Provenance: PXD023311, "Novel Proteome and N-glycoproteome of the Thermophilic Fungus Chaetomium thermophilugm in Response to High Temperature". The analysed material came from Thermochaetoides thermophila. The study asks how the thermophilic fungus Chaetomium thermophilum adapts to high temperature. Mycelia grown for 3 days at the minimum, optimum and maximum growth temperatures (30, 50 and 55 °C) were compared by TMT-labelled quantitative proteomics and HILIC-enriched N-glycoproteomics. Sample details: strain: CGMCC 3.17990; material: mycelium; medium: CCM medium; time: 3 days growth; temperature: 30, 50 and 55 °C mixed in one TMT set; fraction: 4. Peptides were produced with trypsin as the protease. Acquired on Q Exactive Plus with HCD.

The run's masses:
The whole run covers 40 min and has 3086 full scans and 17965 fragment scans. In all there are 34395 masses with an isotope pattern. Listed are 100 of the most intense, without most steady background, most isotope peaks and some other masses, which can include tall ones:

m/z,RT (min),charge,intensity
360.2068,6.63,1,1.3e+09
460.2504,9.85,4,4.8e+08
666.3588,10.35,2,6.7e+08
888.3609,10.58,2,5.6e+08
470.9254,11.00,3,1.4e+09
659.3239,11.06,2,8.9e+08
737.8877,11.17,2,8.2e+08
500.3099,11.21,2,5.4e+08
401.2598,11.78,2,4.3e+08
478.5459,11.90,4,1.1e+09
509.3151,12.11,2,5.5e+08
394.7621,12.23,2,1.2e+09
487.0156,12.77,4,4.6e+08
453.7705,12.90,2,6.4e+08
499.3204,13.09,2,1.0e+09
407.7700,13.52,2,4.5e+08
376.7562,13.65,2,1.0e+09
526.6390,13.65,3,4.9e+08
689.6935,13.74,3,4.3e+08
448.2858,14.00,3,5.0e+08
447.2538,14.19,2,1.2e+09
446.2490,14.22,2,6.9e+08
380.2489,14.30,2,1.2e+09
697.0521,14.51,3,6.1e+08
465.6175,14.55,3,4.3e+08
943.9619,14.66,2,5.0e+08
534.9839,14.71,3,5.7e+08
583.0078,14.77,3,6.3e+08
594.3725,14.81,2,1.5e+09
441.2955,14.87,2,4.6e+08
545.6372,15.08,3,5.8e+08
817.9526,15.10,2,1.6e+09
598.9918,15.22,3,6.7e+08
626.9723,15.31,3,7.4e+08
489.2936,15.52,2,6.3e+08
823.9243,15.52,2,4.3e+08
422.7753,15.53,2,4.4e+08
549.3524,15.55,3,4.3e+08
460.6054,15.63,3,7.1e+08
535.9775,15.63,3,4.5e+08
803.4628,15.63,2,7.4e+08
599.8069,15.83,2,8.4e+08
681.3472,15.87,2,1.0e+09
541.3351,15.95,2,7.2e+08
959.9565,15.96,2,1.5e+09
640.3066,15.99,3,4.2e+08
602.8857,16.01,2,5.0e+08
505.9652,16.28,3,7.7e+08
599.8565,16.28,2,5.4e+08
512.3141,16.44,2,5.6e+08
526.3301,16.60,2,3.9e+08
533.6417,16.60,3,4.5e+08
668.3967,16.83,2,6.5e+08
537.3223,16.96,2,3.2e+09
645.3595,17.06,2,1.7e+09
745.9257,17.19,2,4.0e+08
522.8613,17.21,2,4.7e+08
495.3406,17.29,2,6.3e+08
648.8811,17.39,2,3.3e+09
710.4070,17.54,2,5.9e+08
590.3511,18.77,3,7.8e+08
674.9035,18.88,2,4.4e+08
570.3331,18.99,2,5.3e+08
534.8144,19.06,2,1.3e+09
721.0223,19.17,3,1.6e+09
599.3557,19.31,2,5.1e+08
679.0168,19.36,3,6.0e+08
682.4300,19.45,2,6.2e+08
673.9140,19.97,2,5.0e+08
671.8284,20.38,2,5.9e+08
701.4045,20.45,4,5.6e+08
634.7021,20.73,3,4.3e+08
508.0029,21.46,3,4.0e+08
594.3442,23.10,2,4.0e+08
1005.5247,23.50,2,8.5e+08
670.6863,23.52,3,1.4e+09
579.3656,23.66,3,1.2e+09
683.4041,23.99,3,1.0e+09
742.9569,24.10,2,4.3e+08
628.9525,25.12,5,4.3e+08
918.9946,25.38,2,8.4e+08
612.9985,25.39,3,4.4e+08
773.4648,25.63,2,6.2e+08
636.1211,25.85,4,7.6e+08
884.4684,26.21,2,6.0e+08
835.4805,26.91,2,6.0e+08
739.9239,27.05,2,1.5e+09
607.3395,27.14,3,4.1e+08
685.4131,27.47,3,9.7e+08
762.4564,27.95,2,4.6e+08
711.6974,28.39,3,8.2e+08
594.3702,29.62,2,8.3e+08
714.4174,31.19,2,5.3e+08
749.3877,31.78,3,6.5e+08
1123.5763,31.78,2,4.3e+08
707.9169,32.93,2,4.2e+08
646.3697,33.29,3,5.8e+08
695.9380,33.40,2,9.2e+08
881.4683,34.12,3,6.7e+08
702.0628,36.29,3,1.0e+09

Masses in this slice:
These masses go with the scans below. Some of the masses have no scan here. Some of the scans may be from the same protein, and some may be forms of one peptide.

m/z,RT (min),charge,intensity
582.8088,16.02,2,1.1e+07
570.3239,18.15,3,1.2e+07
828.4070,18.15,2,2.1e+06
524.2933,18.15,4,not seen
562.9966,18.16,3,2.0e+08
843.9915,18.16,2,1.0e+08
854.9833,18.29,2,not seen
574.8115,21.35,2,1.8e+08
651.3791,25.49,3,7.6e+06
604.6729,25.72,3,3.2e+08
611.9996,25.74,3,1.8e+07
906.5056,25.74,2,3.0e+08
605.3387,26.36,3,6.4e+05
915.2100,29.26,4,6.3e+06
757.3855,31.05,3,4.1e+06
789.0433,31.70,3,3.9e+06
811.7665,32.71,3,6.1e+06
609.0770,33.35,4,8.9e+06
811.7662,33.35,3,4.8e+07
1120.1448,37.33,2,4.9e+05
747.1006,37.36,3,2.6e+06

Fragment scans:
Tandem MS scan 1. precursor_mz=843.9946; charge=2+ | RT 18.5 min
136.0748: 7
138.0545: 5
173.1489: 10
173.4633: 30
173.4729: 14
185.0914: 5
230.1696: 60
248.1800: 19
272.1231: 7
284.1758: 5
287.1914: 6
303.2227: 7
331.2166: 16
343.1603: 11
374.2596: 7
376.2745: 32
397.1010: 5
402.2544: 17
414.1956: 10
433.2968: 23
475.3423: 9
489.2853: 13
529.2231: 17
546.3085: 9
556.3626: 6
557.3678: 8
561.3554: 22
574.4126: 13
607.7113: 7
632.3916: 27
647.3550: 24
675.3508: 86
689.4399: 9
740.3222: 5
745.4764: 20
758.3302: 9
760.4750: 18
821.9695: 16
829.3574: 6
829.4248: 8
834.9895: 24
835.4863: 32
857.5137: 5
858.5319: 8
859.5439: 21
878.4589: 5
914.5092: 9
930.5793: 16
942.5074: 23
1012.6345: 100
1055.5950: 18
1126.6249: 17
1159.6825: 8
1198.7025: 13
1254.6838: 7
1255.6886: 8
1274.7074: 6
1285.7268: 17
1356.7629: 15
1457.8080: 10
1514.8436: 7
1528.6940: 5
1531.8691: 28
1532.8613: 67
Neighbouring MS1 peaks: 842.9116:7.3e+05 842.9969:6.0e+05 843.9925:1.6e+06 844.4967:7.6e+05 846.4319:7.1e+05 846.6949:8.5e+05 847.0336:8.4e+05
Leading candidate: [TMT6plex]-TASGEPGLLAQGK[TMT6plex] - 0.99
Source protein: Indoleamine 2,3-dioxygenase-like protein (CTHT_0051700, G0SDG5, Chaetomium thermophilum)
Labelled peaks: 1012.63 is y8, 675.35 is b5, 230.17 is whole tag, 376.27 is y1, 835.49 is parent-NH3++, 632.39 is y4, 647.36 is a5, 834.99 is parent-H2O++, 433.30 is y2, 942.51 is b8, 561.36 is y3, 745.48 is y5, 1055.60 is b9, 402.25 is b2, 1126.62 is b10, 1285.73 is y11, 331.22 is b1, 1356.76 is y12, 1198.70 is y10, 489.29 is b3, 914.51 is a8, 546.31 is b4, 829.42 is b7, 1255.69 is b11 iso1, 1254.68 is b11, 374.26 is a2, 303.22 is a1

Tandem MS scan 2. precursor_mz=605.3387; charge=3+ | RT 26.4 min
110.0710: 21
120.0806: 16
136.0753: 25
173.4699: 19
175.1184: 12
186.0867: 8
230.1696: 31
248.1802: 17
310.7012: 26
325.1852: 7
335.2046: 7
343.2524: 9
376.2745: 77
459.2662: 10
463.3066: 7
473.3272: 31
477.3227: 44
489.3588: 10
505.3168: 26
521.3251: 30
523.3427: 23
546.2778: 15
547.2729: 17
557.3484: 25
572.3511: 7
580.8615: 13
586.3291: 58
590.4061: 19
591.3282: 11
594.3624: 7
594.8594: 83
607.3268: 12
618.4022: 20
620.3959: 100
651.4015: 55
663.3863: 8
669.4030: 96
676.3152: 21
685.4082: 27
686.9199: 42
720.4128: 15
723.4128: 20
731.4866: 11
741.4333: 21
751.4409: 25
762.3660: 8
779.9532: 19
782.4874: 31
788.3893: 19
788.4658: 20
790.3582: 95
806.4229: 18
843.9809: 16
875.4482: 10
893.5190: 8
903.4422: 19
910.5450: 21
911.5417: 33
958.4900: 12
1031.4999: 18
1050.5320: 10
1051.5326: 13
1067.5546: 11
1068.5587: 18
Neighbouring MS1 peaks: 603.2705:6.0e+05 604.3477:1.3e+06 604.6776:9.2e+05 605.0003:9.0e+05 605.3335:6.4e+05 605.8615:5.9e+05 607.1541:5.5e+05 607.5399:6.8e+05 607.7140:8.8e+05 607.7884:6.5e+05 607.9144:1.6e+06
Leading candidate: [TMT6plex]-LVDPSLGLSDPTNVR as its M+2 isotope - 0.85
Source protein: Indoleamine 2,3-dioxygenase-like protein (CTHT_0051700, G0SDG5, Chaetomium thermophilum)
Labelled peaks: 586.33 is y5, 911.54 is b7, 230.17 is whole tag, 557.35 is b3, 741.43 is b5, 788.39 is y7, 175.12 is y1, 958.49 is y9, 343.25 is b1, 893.52 is b7-H2O

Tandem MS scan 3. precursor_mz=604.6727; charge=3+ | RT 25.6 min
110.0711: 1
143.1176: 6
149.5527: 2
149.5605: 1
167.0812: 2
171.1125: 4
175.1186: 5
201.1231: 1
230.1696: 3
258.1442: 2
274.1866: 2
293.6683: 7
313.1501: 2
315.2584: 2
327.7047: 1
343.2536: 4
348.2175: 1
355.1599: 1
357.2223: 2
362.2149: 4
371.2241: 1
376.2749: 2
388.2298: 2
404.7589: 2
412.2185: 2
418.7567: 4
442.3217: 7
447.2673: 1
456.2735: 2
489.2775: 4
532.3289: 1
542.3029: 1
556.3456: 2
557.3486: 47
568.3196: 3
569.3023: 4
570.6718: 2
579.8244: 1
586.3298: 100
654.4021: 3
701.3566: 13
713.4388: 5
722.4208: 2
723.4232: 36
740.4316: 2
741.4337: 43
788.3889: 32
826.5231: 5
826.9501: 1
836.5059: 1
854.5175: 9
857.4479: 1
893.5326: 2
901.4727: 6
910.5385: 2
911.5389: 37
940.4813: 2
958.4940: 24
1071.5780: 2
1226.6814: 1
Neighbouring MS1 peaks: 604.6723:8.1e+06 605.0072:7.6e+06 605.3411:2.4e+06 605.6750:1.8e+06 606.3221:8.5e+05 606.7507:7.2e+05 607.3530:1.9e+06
Leading candidate: [TMT6plex]-LVDPSLGLSDPTNVR - 0.99
Source protein: Indoleamine 2,3-dioxygenase-like protein (CTHT_0051700, G0SDG5, Chaetomium thermophilum)
Labelled peaks: 586.33 is y5, 557.35 is b3, 741.43 is b5, 911.54 is b7, 723.42 is b5-H2O, 788.39 is y7, 958.49 is y9, 701.36 is y6, 854.52 is b6, 293.67 is y5++, 442.32 is b2, 901.47 is y8, 143.12 is LG-CO internal, 713.44 is a5, 826.52 is a6, 175.12 is y1, 343.25 is b1, 171.11 is LG internal, 569.30 is y5-NH3, 489.28 is y4, 654.40 is b4, 230.17 is whole tag, 568.32 is y5-H2O, 1071.58 is y10, 258.14 is SLG internal, 940.48 is y9-H2O, 388.23 is y3, 315.26 is a1, 313.15 is PTN internal, 274.19 is y2, 893.53 is b7-H2O, 412.22 is PTNV internal, 201.12 is SL internal, 836.51 is b6-H2O, 1226.68 is b10

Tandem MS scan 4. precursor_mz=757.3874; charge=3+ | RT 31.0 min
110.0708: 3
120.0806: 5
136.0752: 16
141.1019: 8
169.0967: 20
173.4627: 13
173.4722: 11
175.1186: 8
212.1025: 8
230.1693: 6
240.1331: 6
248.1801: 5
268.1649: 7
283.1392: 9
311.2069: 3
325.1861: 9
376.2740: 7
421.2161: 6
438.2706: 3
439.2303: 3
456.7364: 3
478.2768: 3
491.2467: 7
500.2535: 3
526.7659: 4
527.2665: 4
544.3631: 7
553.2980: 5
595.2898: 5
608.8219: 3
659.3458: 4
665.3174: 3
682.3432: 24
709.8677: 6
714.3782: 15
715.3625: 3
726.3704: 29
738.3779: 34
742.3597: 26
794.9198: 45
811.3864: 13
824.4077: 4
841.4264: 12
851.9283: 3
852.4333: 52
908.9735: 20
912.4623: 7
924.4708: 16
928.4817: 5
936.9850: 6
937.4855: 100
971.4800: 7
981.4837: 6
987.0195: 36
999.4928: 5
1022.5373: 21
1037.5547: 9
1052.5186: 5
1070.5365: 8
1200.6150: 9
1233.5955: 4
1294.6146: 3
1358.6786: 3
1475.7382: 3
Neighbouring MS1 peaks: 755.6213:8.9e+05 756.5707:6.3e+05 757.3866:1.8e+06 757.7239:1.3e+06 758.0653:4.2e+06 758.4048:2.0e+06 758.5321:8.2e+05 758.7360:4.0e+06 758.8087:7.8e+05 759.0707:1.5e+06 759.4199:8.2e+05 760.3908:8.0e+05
Leading candidate: [TMT6plex]-DYSFVASAYLLEPC[Carbamidomethyl]HLR - 0.99
Source protein: Indoleamine 2,3-dioxygenase-like protein (CTHT_0051700, G0SDG5, Chaetomium thermophilum)
Labelled peaks: 742.36 is b4, 682.34 is y5, 924.47 is y7, 136.08 is immonium Y, 811.39 is y6, 841.43 is b5, 1037.55 is y8, 1200.62 is y9, 1070.54 is b8, 175.12 is y1, 912.46 is b6, 981.48 is b7-H2O, 230.17 is whole tag, 1052.52 is b8-H2O, 120.08 is immonium F, 999.49 is b7, 595.29 is b3, 1233.60 is b9, 110.07 is immonium H, 1358.68 is y11, 665.32 is y5-NH3, 715.36 is y12++

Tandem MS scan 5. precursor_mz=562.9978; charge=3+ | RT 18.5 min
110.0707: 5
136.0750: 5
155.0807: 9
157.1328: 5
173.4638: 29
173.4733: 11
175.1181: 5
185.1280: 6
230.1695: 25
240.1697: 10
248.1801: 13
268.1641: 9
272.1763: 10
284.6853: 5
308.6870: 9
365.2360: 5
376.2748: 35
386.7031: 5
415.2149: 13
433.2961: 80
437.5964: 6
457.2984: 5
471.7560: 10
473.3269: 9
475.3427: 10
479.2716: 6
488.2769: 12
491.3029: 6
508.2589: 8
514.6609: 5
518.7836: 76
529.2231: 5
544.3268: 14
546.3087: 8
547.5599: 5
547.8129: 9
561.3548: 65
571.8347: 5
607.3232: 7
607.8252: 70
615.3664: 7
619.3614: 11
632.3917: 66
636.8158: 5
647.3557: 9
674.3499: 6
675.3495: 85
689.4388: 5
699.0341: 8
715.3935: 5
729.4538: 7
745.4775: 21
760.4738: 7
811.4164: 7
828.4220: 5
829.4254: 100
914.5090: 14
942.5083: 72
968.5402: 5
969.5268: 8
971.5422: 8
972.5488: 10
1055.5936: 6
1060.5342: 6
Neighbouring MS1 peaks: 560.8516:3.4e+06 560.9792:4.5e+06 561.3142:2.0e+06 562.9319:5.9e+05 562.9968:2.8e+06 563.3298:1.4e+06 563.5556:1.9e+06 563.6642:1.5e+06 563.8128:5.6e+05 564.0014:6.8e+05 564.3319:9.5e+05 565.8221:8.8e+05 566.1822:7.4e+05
The same neutral mass as scan 1, at another charge and at about the same time. Shared peaks include that scan's b7, b8, b9, y1, y2, y3, y4 and y5.
Leading candidate: [TMT6plex]-TASGEPGLLAQGK[TMT6plex] - 0.99
Source protein: Indoleamine 2,3-dioxygenase-like protein (CTHT_0051700, G0SDG5, Chaetomium thermophilum)
Labelled peaks: 829.43 is b7, 675.35 is b5, 433.30 is y2, 942.51 is b8, 632.39 is y4, 561.35 is y3, 376.27 is y1, 230.17 is whole tag, 745.48 is y5, 544.33 is y3-NH3, 914.51 is a8, 647.36 is a5, 268.16 is PGL internal, 155.08 is PG internal, 546.31 is b4, 811.42 is b7-H2O, 615.37 is y4-NH3, 1055.59 is b9, 185.13 is LA internal, 157.13 is LA-CO internal

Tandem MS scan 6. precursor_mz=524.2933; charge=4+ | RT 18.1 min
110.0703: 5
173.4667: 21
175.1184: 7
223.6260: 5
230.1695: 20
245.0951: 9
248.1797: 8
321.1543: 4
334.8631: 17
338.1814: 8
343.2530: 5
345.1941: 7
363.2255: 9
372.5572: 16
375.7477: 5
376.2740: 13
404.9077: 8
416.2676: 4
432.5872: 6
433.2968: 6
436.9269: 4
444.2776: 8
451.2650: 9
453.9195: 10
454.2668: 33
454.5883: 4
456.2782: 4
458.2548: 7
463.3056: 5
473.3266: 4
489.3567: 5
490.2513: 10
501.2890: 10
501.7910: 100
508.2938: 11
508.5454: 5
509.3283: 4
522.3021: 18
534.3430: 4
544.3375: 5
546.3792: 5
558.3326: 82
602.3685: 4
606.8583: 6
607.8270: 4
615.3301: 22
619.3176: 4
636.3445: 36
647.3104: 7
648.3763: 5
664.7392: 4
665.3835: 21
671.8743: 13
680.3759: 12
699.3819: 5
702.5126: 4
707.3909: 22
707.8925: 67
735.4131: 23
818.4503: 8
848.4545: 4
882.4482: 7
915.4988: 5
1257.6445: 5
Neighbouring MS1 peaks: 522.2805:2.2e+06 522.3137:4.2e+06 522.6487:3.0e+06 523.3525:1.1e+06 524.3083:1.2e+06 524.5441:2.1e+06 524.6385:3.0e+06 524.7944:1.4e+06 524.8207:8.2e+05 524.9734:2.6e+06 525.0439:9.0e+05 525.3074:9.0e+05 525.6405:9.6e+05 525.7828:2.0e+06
Leading candidate: [TMT6plex]-YK[TMT6plex]HDLPM[Oxidation]VNALYR - 0.99
Source protein: Indoleamine 2,3-dioxygenase-like protein (CTHT_0051700, G0SDG5, Chaetomium thermophilum)
Labelled peaks: 501.79 is b4++, 558.33 is b5++, 636.34 is y5, 735.41 is y6, 230.17 is whole tag, 522.30 is y4, 334.86 is b4+++, 372.56 is b5+++, 680.38 is b7++, 508.29 is parent-CH4SO++++, 453.92 is b7+++, 490.25 is y8++, 451.27 is y3, 245.10 is PM[Oxidation] internal, 404.91 is b6+++, 818.45 is y7-CH4SO, 338.18 is y2, 444.28 is b3++, 458.25 is y8-CH4SO++, 175.12 is y1, 882.45 is y7, 606.86 is b6++, 915.50 is y8-CH4SO, 508.55 is parent-CH4SO++++ iso1, 110.07 is immonium H, 375.75 is b2++, 321.15 is y2-NH3, 619.32 is y5-NH3

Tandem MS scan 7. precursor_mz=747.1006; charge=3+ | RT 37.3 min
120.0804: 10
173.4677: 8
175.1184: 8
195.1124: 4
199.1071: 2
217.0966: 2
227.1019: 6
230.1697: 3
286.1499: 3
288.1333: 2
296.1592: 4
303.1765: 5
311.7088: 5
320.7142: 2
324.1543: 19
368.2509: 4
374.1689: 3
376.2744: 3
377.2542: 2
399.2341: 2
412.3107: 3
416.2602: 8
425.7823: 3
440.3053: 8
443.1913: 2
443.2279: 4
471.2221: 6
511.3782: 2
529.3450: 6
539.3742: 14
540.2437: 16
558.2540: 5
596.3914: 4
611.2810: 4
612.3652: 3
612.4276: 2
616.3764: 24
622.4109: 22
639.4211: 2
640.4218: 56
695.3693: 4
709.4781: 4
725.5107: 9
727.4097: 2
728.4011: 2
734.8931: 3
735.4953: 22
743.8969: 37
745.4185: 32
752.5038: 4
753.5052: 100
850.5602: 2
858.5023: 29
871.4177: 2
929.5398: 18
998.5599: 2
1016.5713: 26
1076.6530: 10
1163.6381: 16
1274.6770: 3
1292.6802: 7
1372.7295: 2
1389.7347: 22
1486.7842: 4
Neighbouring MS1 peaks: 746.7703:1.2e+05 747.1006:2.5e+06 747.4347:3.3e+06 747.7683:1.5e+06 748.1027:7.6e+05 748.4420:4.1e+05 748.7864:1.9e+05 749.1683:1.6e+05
Leading candidate: [TMT6plex]-PIVTLPPEFSALESLLQR - 0.99
Source protein: Indoleamine 2,3-dioxygenase-like protein (CTHT_0051700, G0SDG5, Chaetomium thermophilum)
Labelled peaks: 753.51 is b5, 640.42 is b4, 743.90 is y13++, 745.42 is y6, 858.50 is y7, 1016.57 is y9, 616.38 is y5, 1389.73 is y12, 735.50 is b5-H2O, 622.41 is b4-H2O, 324.15 is PPE internal, 929.54 is y8, 1163.64 is y10, 539.37 is b3, 120.08 is immonium F, 1076.65 is b8, 725.51 is a5, 440.31 is b2, 416.26 is y3, 175.12 is y1, 1292.68 is y11, 529.35 is y4, 471.22 is PPEF internal, 227.10 is PE internal, 303.18 is y2, 558.25 is PPEFS internal, 195.11 is PP internal, 695.37 is y12++, 1486.78 is y13, 230.17 is whole tag, 412.31 is a2, 734.89 is y13-H2O++, 374.17 is PEF internal, 1274.68 is y11-H2O, 286.15 is y2-NH3, 727.41 is y6-H2O, 199.11 is PE-CO internal, 612.43 is a4, 850.56 is b6, 998.56 is y9-H2O, 399.23 is y3-NH3, 511.38 is a3

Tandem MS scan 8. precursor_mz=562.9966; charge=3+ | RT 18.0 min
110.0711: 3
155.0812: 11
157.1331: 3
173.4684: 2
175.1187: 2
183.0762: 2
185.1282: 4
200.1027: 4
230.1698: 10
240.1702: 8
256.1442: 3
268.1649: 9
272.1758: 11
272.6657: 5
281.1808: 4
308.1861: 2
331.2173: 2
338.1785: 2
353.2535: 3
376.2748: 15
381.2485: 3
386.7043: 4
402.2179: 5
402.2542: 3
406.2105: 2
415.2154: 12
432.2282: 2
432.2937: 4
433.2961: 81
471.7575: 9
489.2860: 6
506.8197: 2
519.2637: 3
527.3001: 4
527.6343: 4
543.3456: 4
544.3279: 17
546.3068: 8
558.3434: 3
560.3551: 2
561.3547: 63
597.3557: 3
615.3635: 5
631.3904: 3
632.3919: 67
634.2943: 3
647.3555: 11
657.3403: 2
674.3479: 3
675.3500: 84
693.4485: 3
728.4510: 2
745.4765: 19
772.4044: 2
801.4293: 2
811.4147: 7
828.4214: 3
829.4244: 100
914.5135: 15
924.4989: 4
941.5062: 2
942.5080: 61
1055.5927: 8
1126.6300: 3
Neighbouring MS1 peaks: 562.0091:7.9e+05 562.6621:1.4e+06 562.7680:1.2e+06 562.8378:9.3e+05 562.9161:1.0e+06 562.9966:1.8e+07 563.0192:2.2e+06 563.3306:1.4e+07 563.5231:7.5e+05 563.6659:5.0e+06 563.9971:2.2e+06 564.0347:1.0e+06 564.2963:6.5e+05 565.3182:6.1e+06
The same precursor as scan 5. The peaks in common include scan 5's b7, b8, b9, y1, y2, y3, y4 and y5.
Leading candidate: [TMT6plex]-TASGEPGLLAQGK[TMT6plex] - 0.99
Source protein: Indoleamine 2,3-dioxygenase-like protein (CTHT_0051700, G0SDG5, Chaetomium thermophilum)
Labelled peaks: 829.42 is b7, 675.35 is b5, 433.30 is y2, 632.39 is y4, 561.35 is y3, 942.51 is b8, 745.48 is y5, 544.33 is y3-NH3, 376.27 is y1, 914.51 is a8, 647.36 is a5, 155.08 is PG internal, 230.17 is whole tag, 268.16 is PGL internal, 546.31 is b4, 1055.59 is b9, 811.41 is b7-H2O, 489.29 is b3, 272.67 is y3-NH3++, 615.36 is y4-NH3, 200.10 is AQ internal, 185.13 is LA internal, 281.18 is y3++, 543.35 is y3-H2O, 924.50 is b8-H2O, 402.25 is b2, 1126.63 is b10, 157.13 is LA-CO internal, 381.25 is PGLL internal, 728.45 is y5-NH3, 657.34 is b5-H2O, 801.43 is a7, 772.40 is b6, 331.22 is b1, 506.82 is y8++, 308.19 is y4-NH3++

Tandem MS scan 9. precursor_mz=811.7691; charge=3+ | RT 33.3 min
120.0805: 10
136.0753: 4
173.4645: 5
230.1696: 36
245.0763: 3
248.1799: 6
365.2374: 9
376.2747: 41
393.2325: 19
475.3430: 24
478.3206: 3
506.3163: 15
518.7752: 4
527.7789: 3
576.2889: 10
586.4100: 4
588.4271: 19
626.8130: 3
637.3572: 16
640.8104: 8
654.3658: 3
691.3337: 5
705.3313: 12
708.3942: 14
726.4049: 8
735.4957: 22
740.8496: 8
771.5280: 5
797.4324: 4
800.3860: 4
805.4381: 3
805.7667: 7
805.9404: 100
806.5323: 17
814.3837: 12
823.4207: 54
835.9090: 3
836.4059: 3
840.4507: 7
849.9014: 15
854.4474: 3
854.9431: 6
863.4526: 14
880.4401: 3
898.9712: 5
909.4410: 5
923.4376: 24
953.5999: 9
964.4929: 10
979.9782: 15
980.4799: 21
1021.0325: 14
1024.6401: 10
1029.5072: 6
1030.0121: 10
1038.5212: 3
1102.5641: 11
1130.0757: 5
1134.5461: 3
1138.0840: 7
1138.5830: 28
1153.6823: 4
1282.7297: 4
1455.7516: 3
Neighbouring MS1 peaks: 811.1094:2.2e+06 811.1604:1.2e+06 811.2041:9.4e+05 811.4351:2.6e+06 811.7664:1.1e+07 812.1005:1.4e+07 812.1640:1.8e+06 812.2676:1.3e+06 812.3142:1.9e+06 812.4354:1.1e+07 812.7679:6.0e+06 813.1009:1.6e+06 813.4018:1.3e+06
Leading candidate: [TMT6plex]-YLMAN[Deamidated]GRDEEAFAFLVK[TMT6plex] - 0.99
Source protein: Lactose permease-like protein (CTHT_0055680, G0SC27, Chaetomium thermophilum)
Labelled peaks: 805.94 is y12++, 823.42 is b5, 376.27 is y1, 230.17 is whole tag, 475.34 is y2, 923.44 is b14++, 735.50 is y4, 980.48 is b15++ iso1, 393.23 is b1, 588.43 is y3, 806.53 is y5, 637.36 is b3, 506.32 is b2, 979.98 is b15++, 849.90 is b13++, 863.45 is y13++, 708.39 is b4, 1021.03 is y16++, 814.38 is b12++, 705.33 is b10++, 576.29 is b8++, 1030.01 is b16++ iso1, 120.08 is immonium F, 964.49 is y15++, 1024.64 is y7, 365.24 is a1, 953.60 is y6, 640.81 is b9++, 740.85 is b11++, 805.77 is parent-H2O+++, 854.94 is y13-NH3++, 1029.51 is b16++, 898.97 is y14++, 518.78 is b7++, 136.08 is immonium Y, 1153.68 is y8, 1282.73 is y9, 797.43 is y12-NH3++, 1134.55 is b8-NH3, 478.32 is a2, 854.45 is y13-H2O++, 880.44 is b6, 245.08 is DE internal

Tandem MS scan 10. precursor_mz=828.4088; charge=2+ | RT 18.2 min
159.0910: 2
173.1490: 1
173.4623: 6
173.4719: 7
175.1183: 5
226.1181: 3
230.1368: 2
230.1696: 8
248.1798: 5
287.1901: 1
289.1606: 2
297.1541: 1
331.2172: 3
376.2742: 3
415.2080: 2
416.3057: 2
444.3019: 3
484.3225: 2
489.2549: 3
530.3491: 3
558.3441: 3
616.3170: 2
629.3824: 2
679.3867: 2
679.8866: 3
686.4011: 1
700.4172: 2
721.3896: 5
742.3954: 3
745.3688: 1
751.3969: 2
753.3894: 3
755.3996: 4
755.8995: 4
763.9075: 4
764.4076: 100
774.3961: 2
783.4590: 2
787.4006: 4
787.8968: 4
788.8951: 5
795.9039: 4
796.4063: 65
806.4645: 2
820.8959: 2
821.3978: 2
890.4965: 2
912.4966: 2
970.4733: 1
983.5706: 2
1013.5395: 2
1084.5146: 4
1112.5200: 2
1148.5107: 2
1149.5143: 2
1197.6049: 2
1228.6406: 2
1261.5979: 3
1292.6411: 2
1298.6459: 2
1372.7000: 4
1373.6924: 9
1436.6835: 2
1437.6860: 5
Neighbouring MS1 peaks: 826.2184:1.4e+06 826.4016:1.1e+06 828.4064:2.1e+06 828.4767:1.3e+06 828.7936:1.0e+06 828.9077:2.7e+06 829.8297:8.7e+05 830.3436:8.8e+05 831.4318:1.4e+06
Leading candidate: [TMT6plex]-TINAAM[Oxidation]ETM[Oxidation]WAR - 0.90
Source protein: Indoleamine 2,3-dioxygenase-like protein (CTHT_0051700, G0SDG5, Chaetomium thermophilum)
Labelled peaks: 796.41 is parent-CH4SO++, 230.17 is whole tag, 175.12 is y1, 331.22 is b1, 558.34 is b3, 530.35 is a3, 1261.60 is y11-CH4SO, 444.30 is b2, 159.09 is immonium W, 700.42 is b5, 415.21 is y3-NH3, 629.38 is b4, 1013.54 is b8-CH4SO, 783.46 is b6-CH4SO, 912.50 is b7-CH4SO, 416.31 is a2, 616.32 is y5-CH4SO, 1149.51 is y10-CH4SO iso1, 1148.51 is y10-CH4SO

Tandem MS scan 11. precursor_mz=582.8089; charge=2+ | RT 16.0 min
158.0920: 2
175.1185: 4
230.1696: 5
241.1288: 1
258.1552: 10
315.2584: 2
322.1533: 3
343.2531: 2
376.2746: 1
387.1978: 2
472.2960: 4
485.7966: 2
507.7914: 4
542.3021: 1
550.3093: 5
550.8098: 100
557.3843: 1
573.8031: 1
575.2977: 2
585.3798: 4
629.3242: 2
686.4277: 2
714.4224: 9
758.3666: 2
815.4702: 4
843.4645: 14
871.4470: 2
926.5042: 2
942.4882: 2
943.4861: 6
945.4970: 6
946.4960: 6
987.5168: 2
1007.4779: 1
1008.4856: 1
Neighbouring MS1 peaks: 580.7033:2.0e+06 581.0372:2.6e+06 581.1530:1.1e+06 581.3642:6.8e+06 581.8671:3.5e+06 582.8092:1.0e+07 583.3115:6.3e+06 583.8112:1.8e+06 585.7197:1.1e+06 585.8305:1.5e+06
Leading candidate: [TMT6plex]-LEIEEM[Oxidation]R - 0.99
Source protein: Lactose permease-like protein (CTHT_0055680, G0SC27, Chaetomium thermophilum)
Labelled peaks: 550.81 is parent-CH4SO++, 843.46 is b5, 258.16 is y2-CH4SO, 714.42 is b4, 230.17 is whole tag, 472.30 is b2, 175.12 is y1, 815.47 is a5, 585.38 is b3, 322.15 is y2, 343.25 is b1, 758.37 is y6-CH4SO, 629.32 is y5-CH4SO, 387.20 is y3-CH4SO, 686.43 is a4, 926.50 is b6-CH4SO, 315.26 is a1, 158.09 is y1-NH3, 573.80 is parent-H2O++, 557.38 is a3

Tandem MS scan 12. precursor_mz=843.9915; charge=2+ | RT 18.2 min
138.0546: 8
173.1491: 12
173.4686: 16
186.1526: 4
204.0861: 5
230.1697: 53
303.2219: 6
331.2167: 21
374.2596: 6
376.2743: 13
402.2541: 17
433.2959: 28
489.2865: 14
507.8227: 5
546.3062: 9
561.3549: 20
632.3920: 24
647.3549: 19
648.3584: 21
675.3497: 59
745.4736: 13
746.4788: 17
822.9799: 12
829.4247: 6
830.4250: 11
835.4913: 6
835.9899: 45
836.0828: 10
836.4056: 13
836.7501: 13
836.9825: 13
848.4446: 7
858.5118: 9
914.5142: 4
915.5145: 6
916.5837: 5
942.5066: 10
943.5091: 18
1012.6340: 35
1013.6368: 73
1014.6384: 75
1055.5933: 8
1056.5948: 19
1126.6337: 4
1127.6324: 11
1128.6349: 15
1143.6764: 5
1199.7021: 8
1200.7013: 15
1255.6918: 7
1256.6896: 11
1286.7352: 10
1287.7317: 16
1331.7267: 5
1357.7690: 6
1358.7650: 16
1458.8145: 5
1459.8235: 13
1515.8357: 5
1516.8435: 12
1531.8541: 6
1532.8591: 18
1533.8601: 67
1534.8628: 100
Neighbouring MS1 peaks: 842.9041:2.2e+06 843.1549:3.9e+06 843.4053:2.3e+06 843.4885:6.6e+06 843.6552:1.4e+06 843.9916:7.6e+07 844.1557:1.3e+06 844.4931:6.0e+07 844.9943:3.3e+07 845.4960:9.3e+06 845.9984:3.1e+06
The same neutral mass as scan 8, at another charge and at about the same time. Shared peaks include that scan's b8, b9, b10, y1, y2, y3, y4 and y5.
Leading candidate: [TMT6plex]-TASGEPGLLAQGK[TMT6plex] - 0.99
Source protein: Indoleamine 2,3-dioxygenase-like protein (CTHT_0051700, G0SDG5, Chaetomium thermophilum)
Labelled peaks: 675.35 is b5, 230.17 is whole tag, 1012.63 is y8, 433.30 is y2, 632.39 is y4, 331.22 is b1, 561.35 is y3, 647.35 is a5, 402.25 is b2, 489.29 is b3, 376.27 is y1, 745.47 is y5, 942.51 is b8, 546.31 is b4, 1055.59 is b9, 829.42 is b7, 374.26 is a2, 303.22 is a1, 1126.63 is b10, 914.51 is a8

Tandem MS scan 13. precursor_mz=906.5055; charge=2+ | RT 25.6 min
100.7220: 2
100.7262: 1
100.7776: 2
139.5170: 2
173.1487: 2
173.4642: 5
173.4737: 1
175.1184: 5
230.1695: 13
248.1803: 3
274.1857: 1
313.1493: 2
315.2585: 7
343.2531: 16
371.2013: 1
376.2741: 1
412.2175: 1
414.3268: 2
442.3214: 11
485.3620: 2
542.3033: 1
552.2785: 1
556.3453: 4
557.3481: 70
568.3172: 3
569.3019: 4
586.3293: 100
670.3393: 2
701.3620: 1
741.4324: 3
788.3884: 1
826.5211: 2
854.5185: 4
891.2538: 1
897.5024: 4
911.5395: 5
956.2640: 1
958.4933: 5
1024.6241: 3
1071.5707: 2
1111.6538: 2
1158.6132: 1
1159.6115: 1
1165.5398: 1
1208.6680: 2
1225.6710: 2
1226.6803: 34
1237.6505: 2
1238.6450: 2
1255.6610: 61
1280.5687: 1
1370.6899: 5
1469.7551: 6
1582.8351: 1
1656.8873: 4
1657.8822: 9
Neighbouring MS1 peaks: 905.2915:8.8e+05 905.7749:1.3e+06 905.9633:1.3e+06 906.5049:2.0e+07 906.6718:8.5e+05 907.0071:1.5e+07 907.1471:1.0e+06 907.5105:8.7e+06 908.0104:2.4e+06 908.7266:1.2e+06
Same neutral mass as scan 3, in a different charge state and at about the same time. Recurring here: that scan's b10, y1, y2, y5, y6, y7, y9 and y10.
Leading candidate: [TMT6plex]-LVDPSLGLSDPTNVR - 0.99
Source protein: Indoleamine 2,3-dioxygenase-like protein (CTHT_0051700, G0SDG5, Chaetomium thermophilum)
Labelled peaks: 586.33 is y5, 557.35 is b3, 1255.66 is y12, 1226.68 is b10, 343.25 is b1, 230.17 is whole tag, 442.32 is b2, 315.26 is a1, 1469.76 is y14, 1370.69 is y13, 175.12 is y1, 958.49 is y9, 911.54 is b7, 569.30 is y5-NH3, 854.52 is b6, 897.50 is parent-H2O++, 1024.62 is b8, 741.43 is b5, 568.32 is y5-H2O, 1208.67 is b10-H2O, 414.33 is a2, 313.15 is PTN internal, 1238.65 is y12-NH3, 826.52 is a6, 1111.65 is b9, 1237.65 is y12-H2O, 1071.57 is y10, 701.36 is y6, 788.39 is y7, 371.20 is y3-NH3, 1159.61 is y11 iso1, 412.22 is PTNV internal, 1158.61 is y11, 274.19 is y2

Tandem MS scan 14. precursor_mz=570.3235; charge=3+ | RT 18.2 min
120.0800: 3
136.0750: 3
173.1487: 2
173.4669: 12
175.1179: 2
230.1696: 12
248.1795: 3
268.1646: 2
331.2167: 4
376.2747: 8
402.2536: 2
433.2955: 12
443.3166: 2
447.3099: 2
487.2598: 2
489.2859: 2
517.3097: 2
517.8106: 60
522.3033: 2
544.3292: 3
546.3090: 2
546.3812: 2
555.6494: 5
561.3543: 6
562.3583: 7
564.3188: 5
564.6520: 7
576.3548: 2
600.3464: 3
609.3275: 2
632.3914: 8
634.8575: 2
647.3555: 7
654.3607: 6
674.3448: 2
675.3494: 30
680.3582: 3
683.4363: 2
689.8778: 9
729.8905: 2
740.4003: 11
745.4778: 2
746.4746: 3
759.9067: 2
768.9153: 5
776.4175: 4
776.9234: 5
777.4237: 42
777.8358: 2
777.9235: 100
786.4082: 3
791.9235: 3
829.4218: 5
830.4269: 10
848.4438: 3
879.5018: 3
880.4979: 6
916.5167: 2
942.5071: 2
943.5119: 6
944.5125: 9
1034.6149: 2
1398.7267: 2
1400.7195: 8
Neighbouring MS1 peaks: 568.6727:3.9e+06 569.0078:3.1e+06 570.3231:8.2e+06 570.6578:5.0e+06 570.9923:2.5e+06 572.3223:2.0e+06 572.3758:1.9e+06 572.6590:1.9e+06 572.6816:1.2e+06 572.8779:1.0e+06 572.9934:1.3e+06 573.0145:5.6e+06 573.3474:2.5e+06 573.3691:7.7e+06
Leading candidate: no confident match

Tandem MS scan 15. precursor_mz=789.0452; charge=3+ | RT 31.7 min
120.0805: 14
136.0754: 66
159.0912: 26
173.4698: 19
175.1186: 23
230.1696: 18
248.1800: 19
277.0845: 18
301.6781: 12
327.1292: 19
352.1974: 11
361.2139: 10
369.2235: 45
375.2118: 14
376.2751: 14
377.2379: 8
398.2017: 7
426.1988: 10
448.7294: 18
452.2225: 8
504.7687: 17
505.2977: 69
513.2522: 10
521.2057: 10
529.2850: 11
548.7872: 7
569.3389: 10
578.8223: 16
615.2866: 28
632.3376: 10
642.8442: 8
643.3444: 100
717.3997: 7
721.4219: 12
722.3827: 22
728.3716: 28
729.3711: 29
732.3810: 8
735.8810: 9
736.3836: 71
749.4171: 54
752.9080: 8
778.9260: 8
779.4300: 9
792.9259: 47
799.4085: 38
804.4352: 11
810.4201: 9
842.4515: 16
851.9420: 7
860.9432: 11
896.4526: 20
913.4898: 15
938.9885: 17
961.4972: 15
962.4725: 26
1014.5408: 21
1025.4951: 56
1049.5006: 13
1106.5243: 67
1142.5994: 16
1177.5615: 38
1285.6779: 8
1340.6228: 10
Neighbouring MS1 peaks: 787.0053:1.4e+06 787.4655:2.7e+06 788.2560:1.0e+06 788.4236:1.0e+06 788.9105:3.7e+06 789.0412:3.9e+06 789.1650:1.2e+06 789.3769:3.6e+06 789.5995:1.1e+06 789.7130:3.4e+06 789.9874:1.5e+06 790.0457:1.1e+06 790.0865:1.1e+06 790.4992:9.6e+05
Leading candidate: [TMT6plex]-FQPFM[Oxidation]EYAGSYALYNYR - 0.99
Source protein: Indoleamine 2,3-dioxygenase-like protein (CTHT_0051700, G0SDG5, Chaetomium thermophilum)
Labelled peaks: 505.30 is b2, 1106.52 is y9, 136.08 is immonium Y, 1025.50 is b6, 749.42 is b4, 799.41 is y6, 1177.56 is y10, 728.37 is y5, 615.29 is y4, 962.47 is y7, 175.12 is y1, 896.45 is b5, 277.08 is M[Oxidation]E internal, 230.17 is whole tag, 961.50 is b6-CH4SO, 120.08 is immonium F, 1049.50 is y8, 721.42 is a4, 1340.62 is y11, 521.21 is PFM[Oxidation]E internal, 377.24 is b1, 452.22 is y3

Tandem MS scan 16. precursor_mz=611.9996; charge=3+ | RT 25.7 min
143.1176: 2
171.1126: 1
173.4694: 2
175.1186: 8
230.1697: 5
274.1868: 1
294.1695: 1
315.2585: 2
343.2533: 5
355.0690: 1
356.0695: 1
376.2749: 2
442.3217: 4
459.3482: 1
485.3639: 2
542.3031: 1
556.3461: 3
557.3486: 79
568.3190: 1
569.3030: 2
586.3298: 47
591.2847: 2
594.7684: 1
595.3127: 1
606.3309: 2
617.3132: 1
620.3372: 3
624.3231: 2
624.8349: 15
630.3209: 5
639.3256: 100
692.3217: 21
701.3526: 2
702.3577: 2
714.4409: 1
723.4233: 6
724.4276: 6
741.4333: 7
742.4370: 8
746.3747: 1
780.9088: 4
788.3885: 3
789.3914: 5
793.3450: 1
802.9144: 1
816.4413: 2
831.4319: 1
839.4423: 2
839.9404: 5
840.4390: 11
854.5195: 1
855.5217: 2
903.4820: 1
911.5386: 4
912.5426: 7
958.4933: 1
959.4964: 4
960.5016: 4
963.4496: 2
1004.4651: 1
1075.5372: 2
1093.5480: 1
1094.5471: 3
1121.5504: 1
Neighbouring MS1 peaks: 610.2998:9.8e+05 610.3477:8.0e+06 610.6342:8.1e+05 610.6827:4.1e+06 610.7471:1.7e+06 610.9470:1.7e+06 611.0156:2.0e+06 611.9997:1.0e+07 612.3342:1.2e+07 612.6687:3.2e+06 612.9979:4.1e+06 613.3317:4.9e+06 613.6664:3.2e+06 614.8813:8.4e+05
Leading candidate: unassigned

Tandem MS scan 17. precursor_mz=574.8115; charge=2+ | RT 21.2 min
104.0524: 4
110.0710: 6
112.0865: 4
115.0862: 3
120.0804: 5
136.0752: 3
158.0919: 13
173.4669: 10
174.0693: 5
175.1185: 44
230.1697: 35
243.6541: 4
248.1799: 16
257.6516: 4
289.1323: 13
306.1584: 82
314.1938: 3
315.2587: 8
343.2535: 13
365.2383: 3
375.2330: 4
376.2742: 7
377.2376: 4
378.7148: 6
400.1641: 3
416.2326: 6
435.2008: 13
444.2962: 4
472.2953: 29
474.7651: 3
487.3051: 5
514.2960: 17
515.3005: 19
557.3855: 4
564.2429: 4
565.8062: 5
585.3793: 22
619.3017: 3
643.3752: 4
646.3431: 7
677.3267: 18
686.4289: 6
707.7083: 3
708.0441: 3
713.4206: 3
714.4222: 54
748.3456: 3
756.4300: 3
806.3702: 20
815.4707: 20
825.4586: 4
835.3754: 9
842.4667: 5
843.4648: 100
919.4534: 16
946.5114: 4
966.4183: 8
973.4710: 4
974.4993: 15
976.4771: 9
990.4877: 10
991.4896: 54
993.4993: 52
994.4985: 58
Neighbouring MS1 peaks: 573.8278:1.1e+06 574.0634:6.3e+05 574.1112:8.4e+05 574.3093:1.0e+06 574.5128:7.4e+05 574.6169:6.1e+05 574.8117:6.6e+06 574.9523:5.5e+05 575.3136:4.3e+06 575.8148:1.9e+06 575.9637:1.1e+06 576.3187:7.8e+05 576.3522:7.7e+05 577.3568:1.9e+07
Relative to scan 11, this peptide measures about 15.99 Da lighter. The peaks in common include scan 11's b1, b2, b3, b4, b5 and y1. Moved by the same mass: that scan's y2 to 306.16.
Leading candidate: [TMT6plex]-LEIEEMR - 0.99
Source protein: Lactose permease-like protein (CTHT_0055680, G0SC27, Chaetomium thermophilum)
Labelled peaks: 843.46 is b5, 306.16 is y2, 714.42 is b4, 175.12 is y1, 230.17 is whole tag, 472.30 is b2, 585.38 is b3, 806.37 is y6, 815.47 is a5, 677.33 is y5, 974.50 is b6, 289.13 is y2-NH3, 435.20 is y3, 343.25 is b1, 158.09 is y1-NH3, 315.26 is a1, 686.43 is a4, 565.81 is parent-H2O++, 444.30 is a2, 825.46 is b5-H2O, 557.39 is a3, 112.09 is immonium R-NH3, 564.24 is y4, 946.51 is a6, 104.05 is immonium M

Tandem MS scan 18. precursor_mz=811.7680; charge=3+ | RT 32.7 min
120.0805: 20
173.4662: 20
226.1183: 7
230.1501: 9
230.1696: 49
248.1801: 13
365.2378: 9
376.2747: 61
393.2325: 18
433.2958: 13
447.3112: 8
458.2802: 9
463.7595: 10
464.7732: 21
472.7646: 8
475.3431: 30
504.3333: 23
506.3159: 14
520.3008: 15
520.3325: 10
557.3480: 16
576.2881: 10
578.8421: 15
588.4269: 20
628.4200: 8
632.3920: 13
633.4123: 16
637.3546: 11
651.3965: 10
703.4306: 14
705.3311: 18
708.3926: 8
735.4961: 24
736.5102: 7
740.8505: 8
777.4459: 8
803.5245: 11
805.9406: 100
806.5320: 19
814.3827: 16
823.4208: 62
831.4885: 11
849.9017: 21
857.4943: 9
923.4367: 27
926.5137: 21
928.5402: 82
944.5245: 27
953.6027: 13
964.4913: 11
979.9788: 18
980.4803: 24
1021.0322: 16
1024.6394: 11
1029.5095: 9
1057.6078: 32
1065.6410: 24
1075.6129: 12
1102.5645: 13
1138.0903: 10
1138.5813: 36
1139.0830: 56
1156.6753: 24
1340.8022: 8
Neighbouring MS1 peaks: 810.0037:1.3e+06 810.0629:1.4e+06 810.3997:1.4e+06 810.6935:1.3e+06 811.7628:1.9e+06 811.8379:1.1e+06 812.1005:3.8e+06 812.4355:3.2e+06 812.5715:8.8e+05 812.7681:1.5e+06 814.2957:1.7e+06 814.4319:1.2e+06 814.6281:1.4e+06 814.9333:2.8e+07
Same precursor as scan 9. Shared peaks include that scan's y3, y4, y5, y6, y7, y12++, y15++ and y16++.
Leading candidate: [TMT6plex]-YLMAN[Deamidated]GRDEEAFAFLVK[TMT6plex] - 0.99
Source protein: Lactose permease-like protein (CTHT_0055680, G0SC27, Chaetomium thermophilum)
Labelled peaks: 805.94 is y12++, 823.42 is b5, 376.27 is y1, 230.17 is whole tag, 475.34 is y2, 923.44 is b14++, 980.48 is b15++ iso1, 735.50 is y4, 849.90 is b13++, 120.08 is immonium F, 588.43 is y3, 806.53 is y5, 979.98 is b15++, 705.33 is b10++, 393.23 is b1, 1021.03 is y16++, 814.38 is b12++, 506.32 is b2, 953.60 is y6, 637.35 is b3, 964.49 is y15++, 1024.64 is y7, 576.29 is b8++, 365.24 is a1, 1029.51 is b16++, 708.39 is b4, 740.85 is b11++

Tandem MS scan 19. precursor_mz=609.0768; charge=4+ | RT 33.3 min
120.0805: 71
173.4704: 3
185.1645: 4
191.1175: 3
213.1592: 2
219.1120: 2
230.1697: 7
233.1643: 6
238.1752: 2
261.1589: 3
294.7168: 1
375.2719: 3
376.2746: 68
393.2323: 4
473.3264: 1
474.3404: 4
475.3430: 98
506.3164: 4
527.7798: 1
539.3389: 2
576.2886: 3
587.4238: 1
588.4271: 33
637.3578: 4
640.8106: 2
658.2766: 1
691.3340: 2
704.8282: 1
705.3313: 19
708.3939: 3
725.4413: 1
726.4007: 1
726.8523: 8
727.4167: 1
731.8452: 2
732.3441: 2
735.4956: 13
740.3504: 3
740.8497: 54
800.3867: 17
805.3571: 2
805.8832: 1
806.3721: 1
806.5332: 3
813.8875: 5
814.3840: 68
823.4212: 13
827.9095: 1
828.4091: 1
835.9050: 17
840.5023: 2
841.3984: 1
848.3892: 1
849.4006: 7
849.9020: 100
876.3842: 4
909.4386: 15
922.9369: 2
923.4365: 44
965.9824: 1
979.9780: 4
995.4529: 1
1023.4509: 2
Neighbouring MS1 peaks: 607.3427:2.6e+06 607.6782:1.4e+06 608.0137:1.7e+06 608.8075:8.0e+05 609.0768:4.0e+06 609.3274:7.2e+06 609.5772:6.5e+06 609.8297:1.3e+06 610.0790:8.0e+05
Same neutral mass as scan 18, at another charge. Recurring here: that scan's b13++, b14++, b15++, y1, y2, y3, y4 and y5.
Leading candidate: [TMT6plex]-YLMAN[Deamidated]GRDEEAFAFLVK[TMT6plex] - 0.99
Source protein: Lactose permease-like protein (CTHT_0055680, G0SC27, Chaetomium thermophilum)
Labelled peaks: 849.90 is b13++, 475.34 is y2, 120.08 is immonium F, 814.38 is b12++, 376.27 is y1, 740.85 is b11++, 923.44 is b14++, 588.43 is y3, 705.33 is b10++, 823.42 is b5, 735.50 is y4, 230.17 is whole tag, 233.16 is FL-CO internal, 506.32 is b2, 979.98 is b15++, 185.16 is LV-CO internal, 393.23 is b1, 637.36 is b3, 261.16 is FL internal, 806.53 is y5, 708.39 is b4, 576.29 is b8++, 191.12 is AF-CO internal, 238.18 is y2++, 640.81 is b9++, 219.11 is AF internal, 213.16 is LV internal, 732.34 is b11-H2O++ iso1, 731.85 is b11-H2O++, 294.72 is y3++

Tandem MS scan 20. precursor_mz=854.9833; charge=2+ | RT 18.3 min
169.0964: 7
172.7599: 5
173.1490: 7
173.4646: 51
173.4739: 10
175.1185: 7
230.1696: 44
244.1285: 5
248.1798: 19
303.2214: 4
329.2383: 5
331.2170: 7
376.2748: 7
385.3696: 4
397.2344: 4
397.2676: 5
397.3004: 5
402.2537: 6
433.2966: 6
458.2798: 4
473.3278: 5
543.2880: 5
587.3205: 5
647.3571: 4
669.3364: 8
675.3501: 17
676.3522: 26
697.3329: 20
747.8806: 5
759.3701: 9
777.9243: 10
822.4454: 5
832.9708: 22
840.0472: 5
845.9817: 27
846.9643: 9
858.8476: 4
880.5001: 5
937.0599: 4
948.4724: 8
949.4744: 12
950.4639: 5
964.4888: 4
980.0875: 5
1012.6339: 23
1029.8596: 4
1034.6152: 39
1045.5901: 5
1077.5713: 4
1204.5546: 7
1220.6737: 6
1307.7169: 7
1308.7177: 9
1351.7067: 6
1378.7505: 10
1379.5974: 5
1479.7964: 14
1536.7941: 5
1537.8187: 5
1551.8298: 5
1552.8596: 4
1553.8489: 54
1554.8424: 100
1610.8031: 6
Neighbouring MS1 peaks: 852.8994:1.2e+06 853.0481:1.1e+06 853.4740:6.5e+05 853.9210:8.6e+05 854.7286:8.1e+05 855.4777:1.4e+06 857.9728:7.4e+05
Compared with scan 1, this peptide measures about 21.98 Da heavier. Recurring here: scan 1's b1, b2, y1, y2 and y8. Moved by the same mass: that scan's b5 to 697.33, b8 to 964.49, b9 to 1077.57, y10 to 1220.67, y11 to 1307.72.
Leading candidate: [TMT6plex]-TASGEPGLLAQGK[TMT6plex] and a sodium ion in place of a proton (+21.982 Da), position not fixed by the fragments - 0.90
Source protein: Indoleamine 2,3-dioxygenase-like protein (CTHT_0051700, G0SDG5, Chaetomium thermophilum)
Labelled peaks: 230.17 is whole tag, 845.98 is parent-H2O++, 1012.63 is y8, 697.33 is b5, 1378.75 is y12, 1308.72 is y11 iso1, 669.34 is a5, 1307.72 is y11, 376.27 is y1, 331.22 is b1, 1220.67 is y10, 402.25 is b2, 433.30 is y2, 303.22 is a1, 964.49 is b8, 1077.57 is b9

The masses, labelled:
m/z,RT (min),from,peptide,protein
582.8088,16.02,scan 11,[TMT6plex]-LEIEEM[Oxidation]R,Lactose permease-like protein (G0SC27)
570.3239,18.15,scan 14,unlabelled,-
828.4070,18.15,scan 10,[TMT6plex]-TINAAM[Oxidation]ETM[Oxidation]WAR,"Indoleamine 2,3-dioxygenase-like protein (G0SDG5)"
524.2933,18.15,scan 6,[TMT6plex]-YK[TMT6plex]HDLPM[Oxidation]VNALYR,"Indoleamine 2,3-dioxygenase-like protein (G0SDG5)"
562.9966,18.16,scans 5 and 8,[TMT6plex]-TASGEPGLLAQGK[TMT6plex],"Indoleamine 2,3-dioxygenase-like protein (G0SDG5)"
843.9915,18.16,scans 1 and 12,[TMT6plex]-TASGEPGLLAQGK[TMT6plex],"Indoleamine 2,3-dioxygenase-like protein (G0SDG5)"
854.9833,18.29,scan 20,"[TMT6plex]-TASGEPGLLAQGK[TMT6plex] plus a sodium ion in place of a proton (+21.982 Da), site not determined","Indoleamine 2,3-dioxygenase-like protein (G0SDG5)"
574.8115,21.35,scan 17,[TMT6plex]-LEIEEMR,Lactose permease-like protein (G0SC27)
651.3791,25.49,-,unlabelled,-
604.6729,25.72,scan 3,[TMT6plex]-LVDPSLGLSDPTNVR,"Indoleamine 2,3-dioxygenase-like protein (G0SDG5)"
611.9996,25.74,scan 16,unlabelled,-
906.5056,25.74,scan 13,[TMT6plex]-LVDPSLGLSDPTNVR,"Indoleamine 2,3-dioxygenase-like protein (G0SDG5)"
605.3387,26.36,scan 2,[TMT6plex]-LVDPSLGLSDPTNVR as its M+2 isotope,"Indoleamine 2,3-dioxygenase-like protein (G0SDG5)"
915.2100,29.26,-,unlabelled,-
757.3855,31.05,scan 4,[TMT6plex]-DYSFVASAYLLEPC[Carbamidomethyl]HLR,"Indoleamine 2,3-dioxygenase-like protein (G0SDG5)"
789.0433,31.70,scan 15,[TMT6plex]-FQPFM[Oxidation]EYAGSYALYNYR,"Indoleamine 2,3-dioxygenase-like protein (G0SDG5)"
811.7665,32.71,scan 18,[TMT6plex]-YLMAN[Deamidated]GRDEEAFAFLVK[TMT6plex],Lactose permease-like protein (G0SC27)
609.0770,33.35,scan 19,[TMT6plex]-YLMAN[Deamidated]GRDEEAFAFLVK[TMT6plex],Lactose permease-like protein (G0SC27)
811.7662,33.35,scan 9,[TMT6plex]-YLMAN[Deamidated]GRDEEAFAFLVK[TMT6plex],Lactose permease-like protein (G0SC27)
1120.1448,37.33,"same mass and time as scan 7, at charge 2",[TMT6plex]-PIVTLPPEFSALESLLQR,"Indoleamine 2,3-dioxygenase-like protein (G0SDG5)"
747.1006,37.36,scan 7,[TMT6plex]-PIVTLPPEFSALESLLQR,"Indoleamine 2,3-dioxygenase-like protein (G0SDG5)"

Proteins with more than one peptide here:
- Scans 1, 2, 3, 4, 5, 6, 7, 8, 10, 12, 13, 15 and 20: 7 peptides of Indoleamine 2,3-dioxygenase-like protein (CTHT_0051700, G0SDG5, Chaetomium thermophilum). These scans cover residues 38-55, 60-72, 91-120, 151-182 and 248-259 of its 477 residues.
- Scans 9, 11, 17, 18 and 19: 2 peptides of Lactose permease-like protein (CTHT_0055680, G0SC27, Chaetomium thermophilum). These scans cover residues 253-269 and 283-289 of its 550 residues.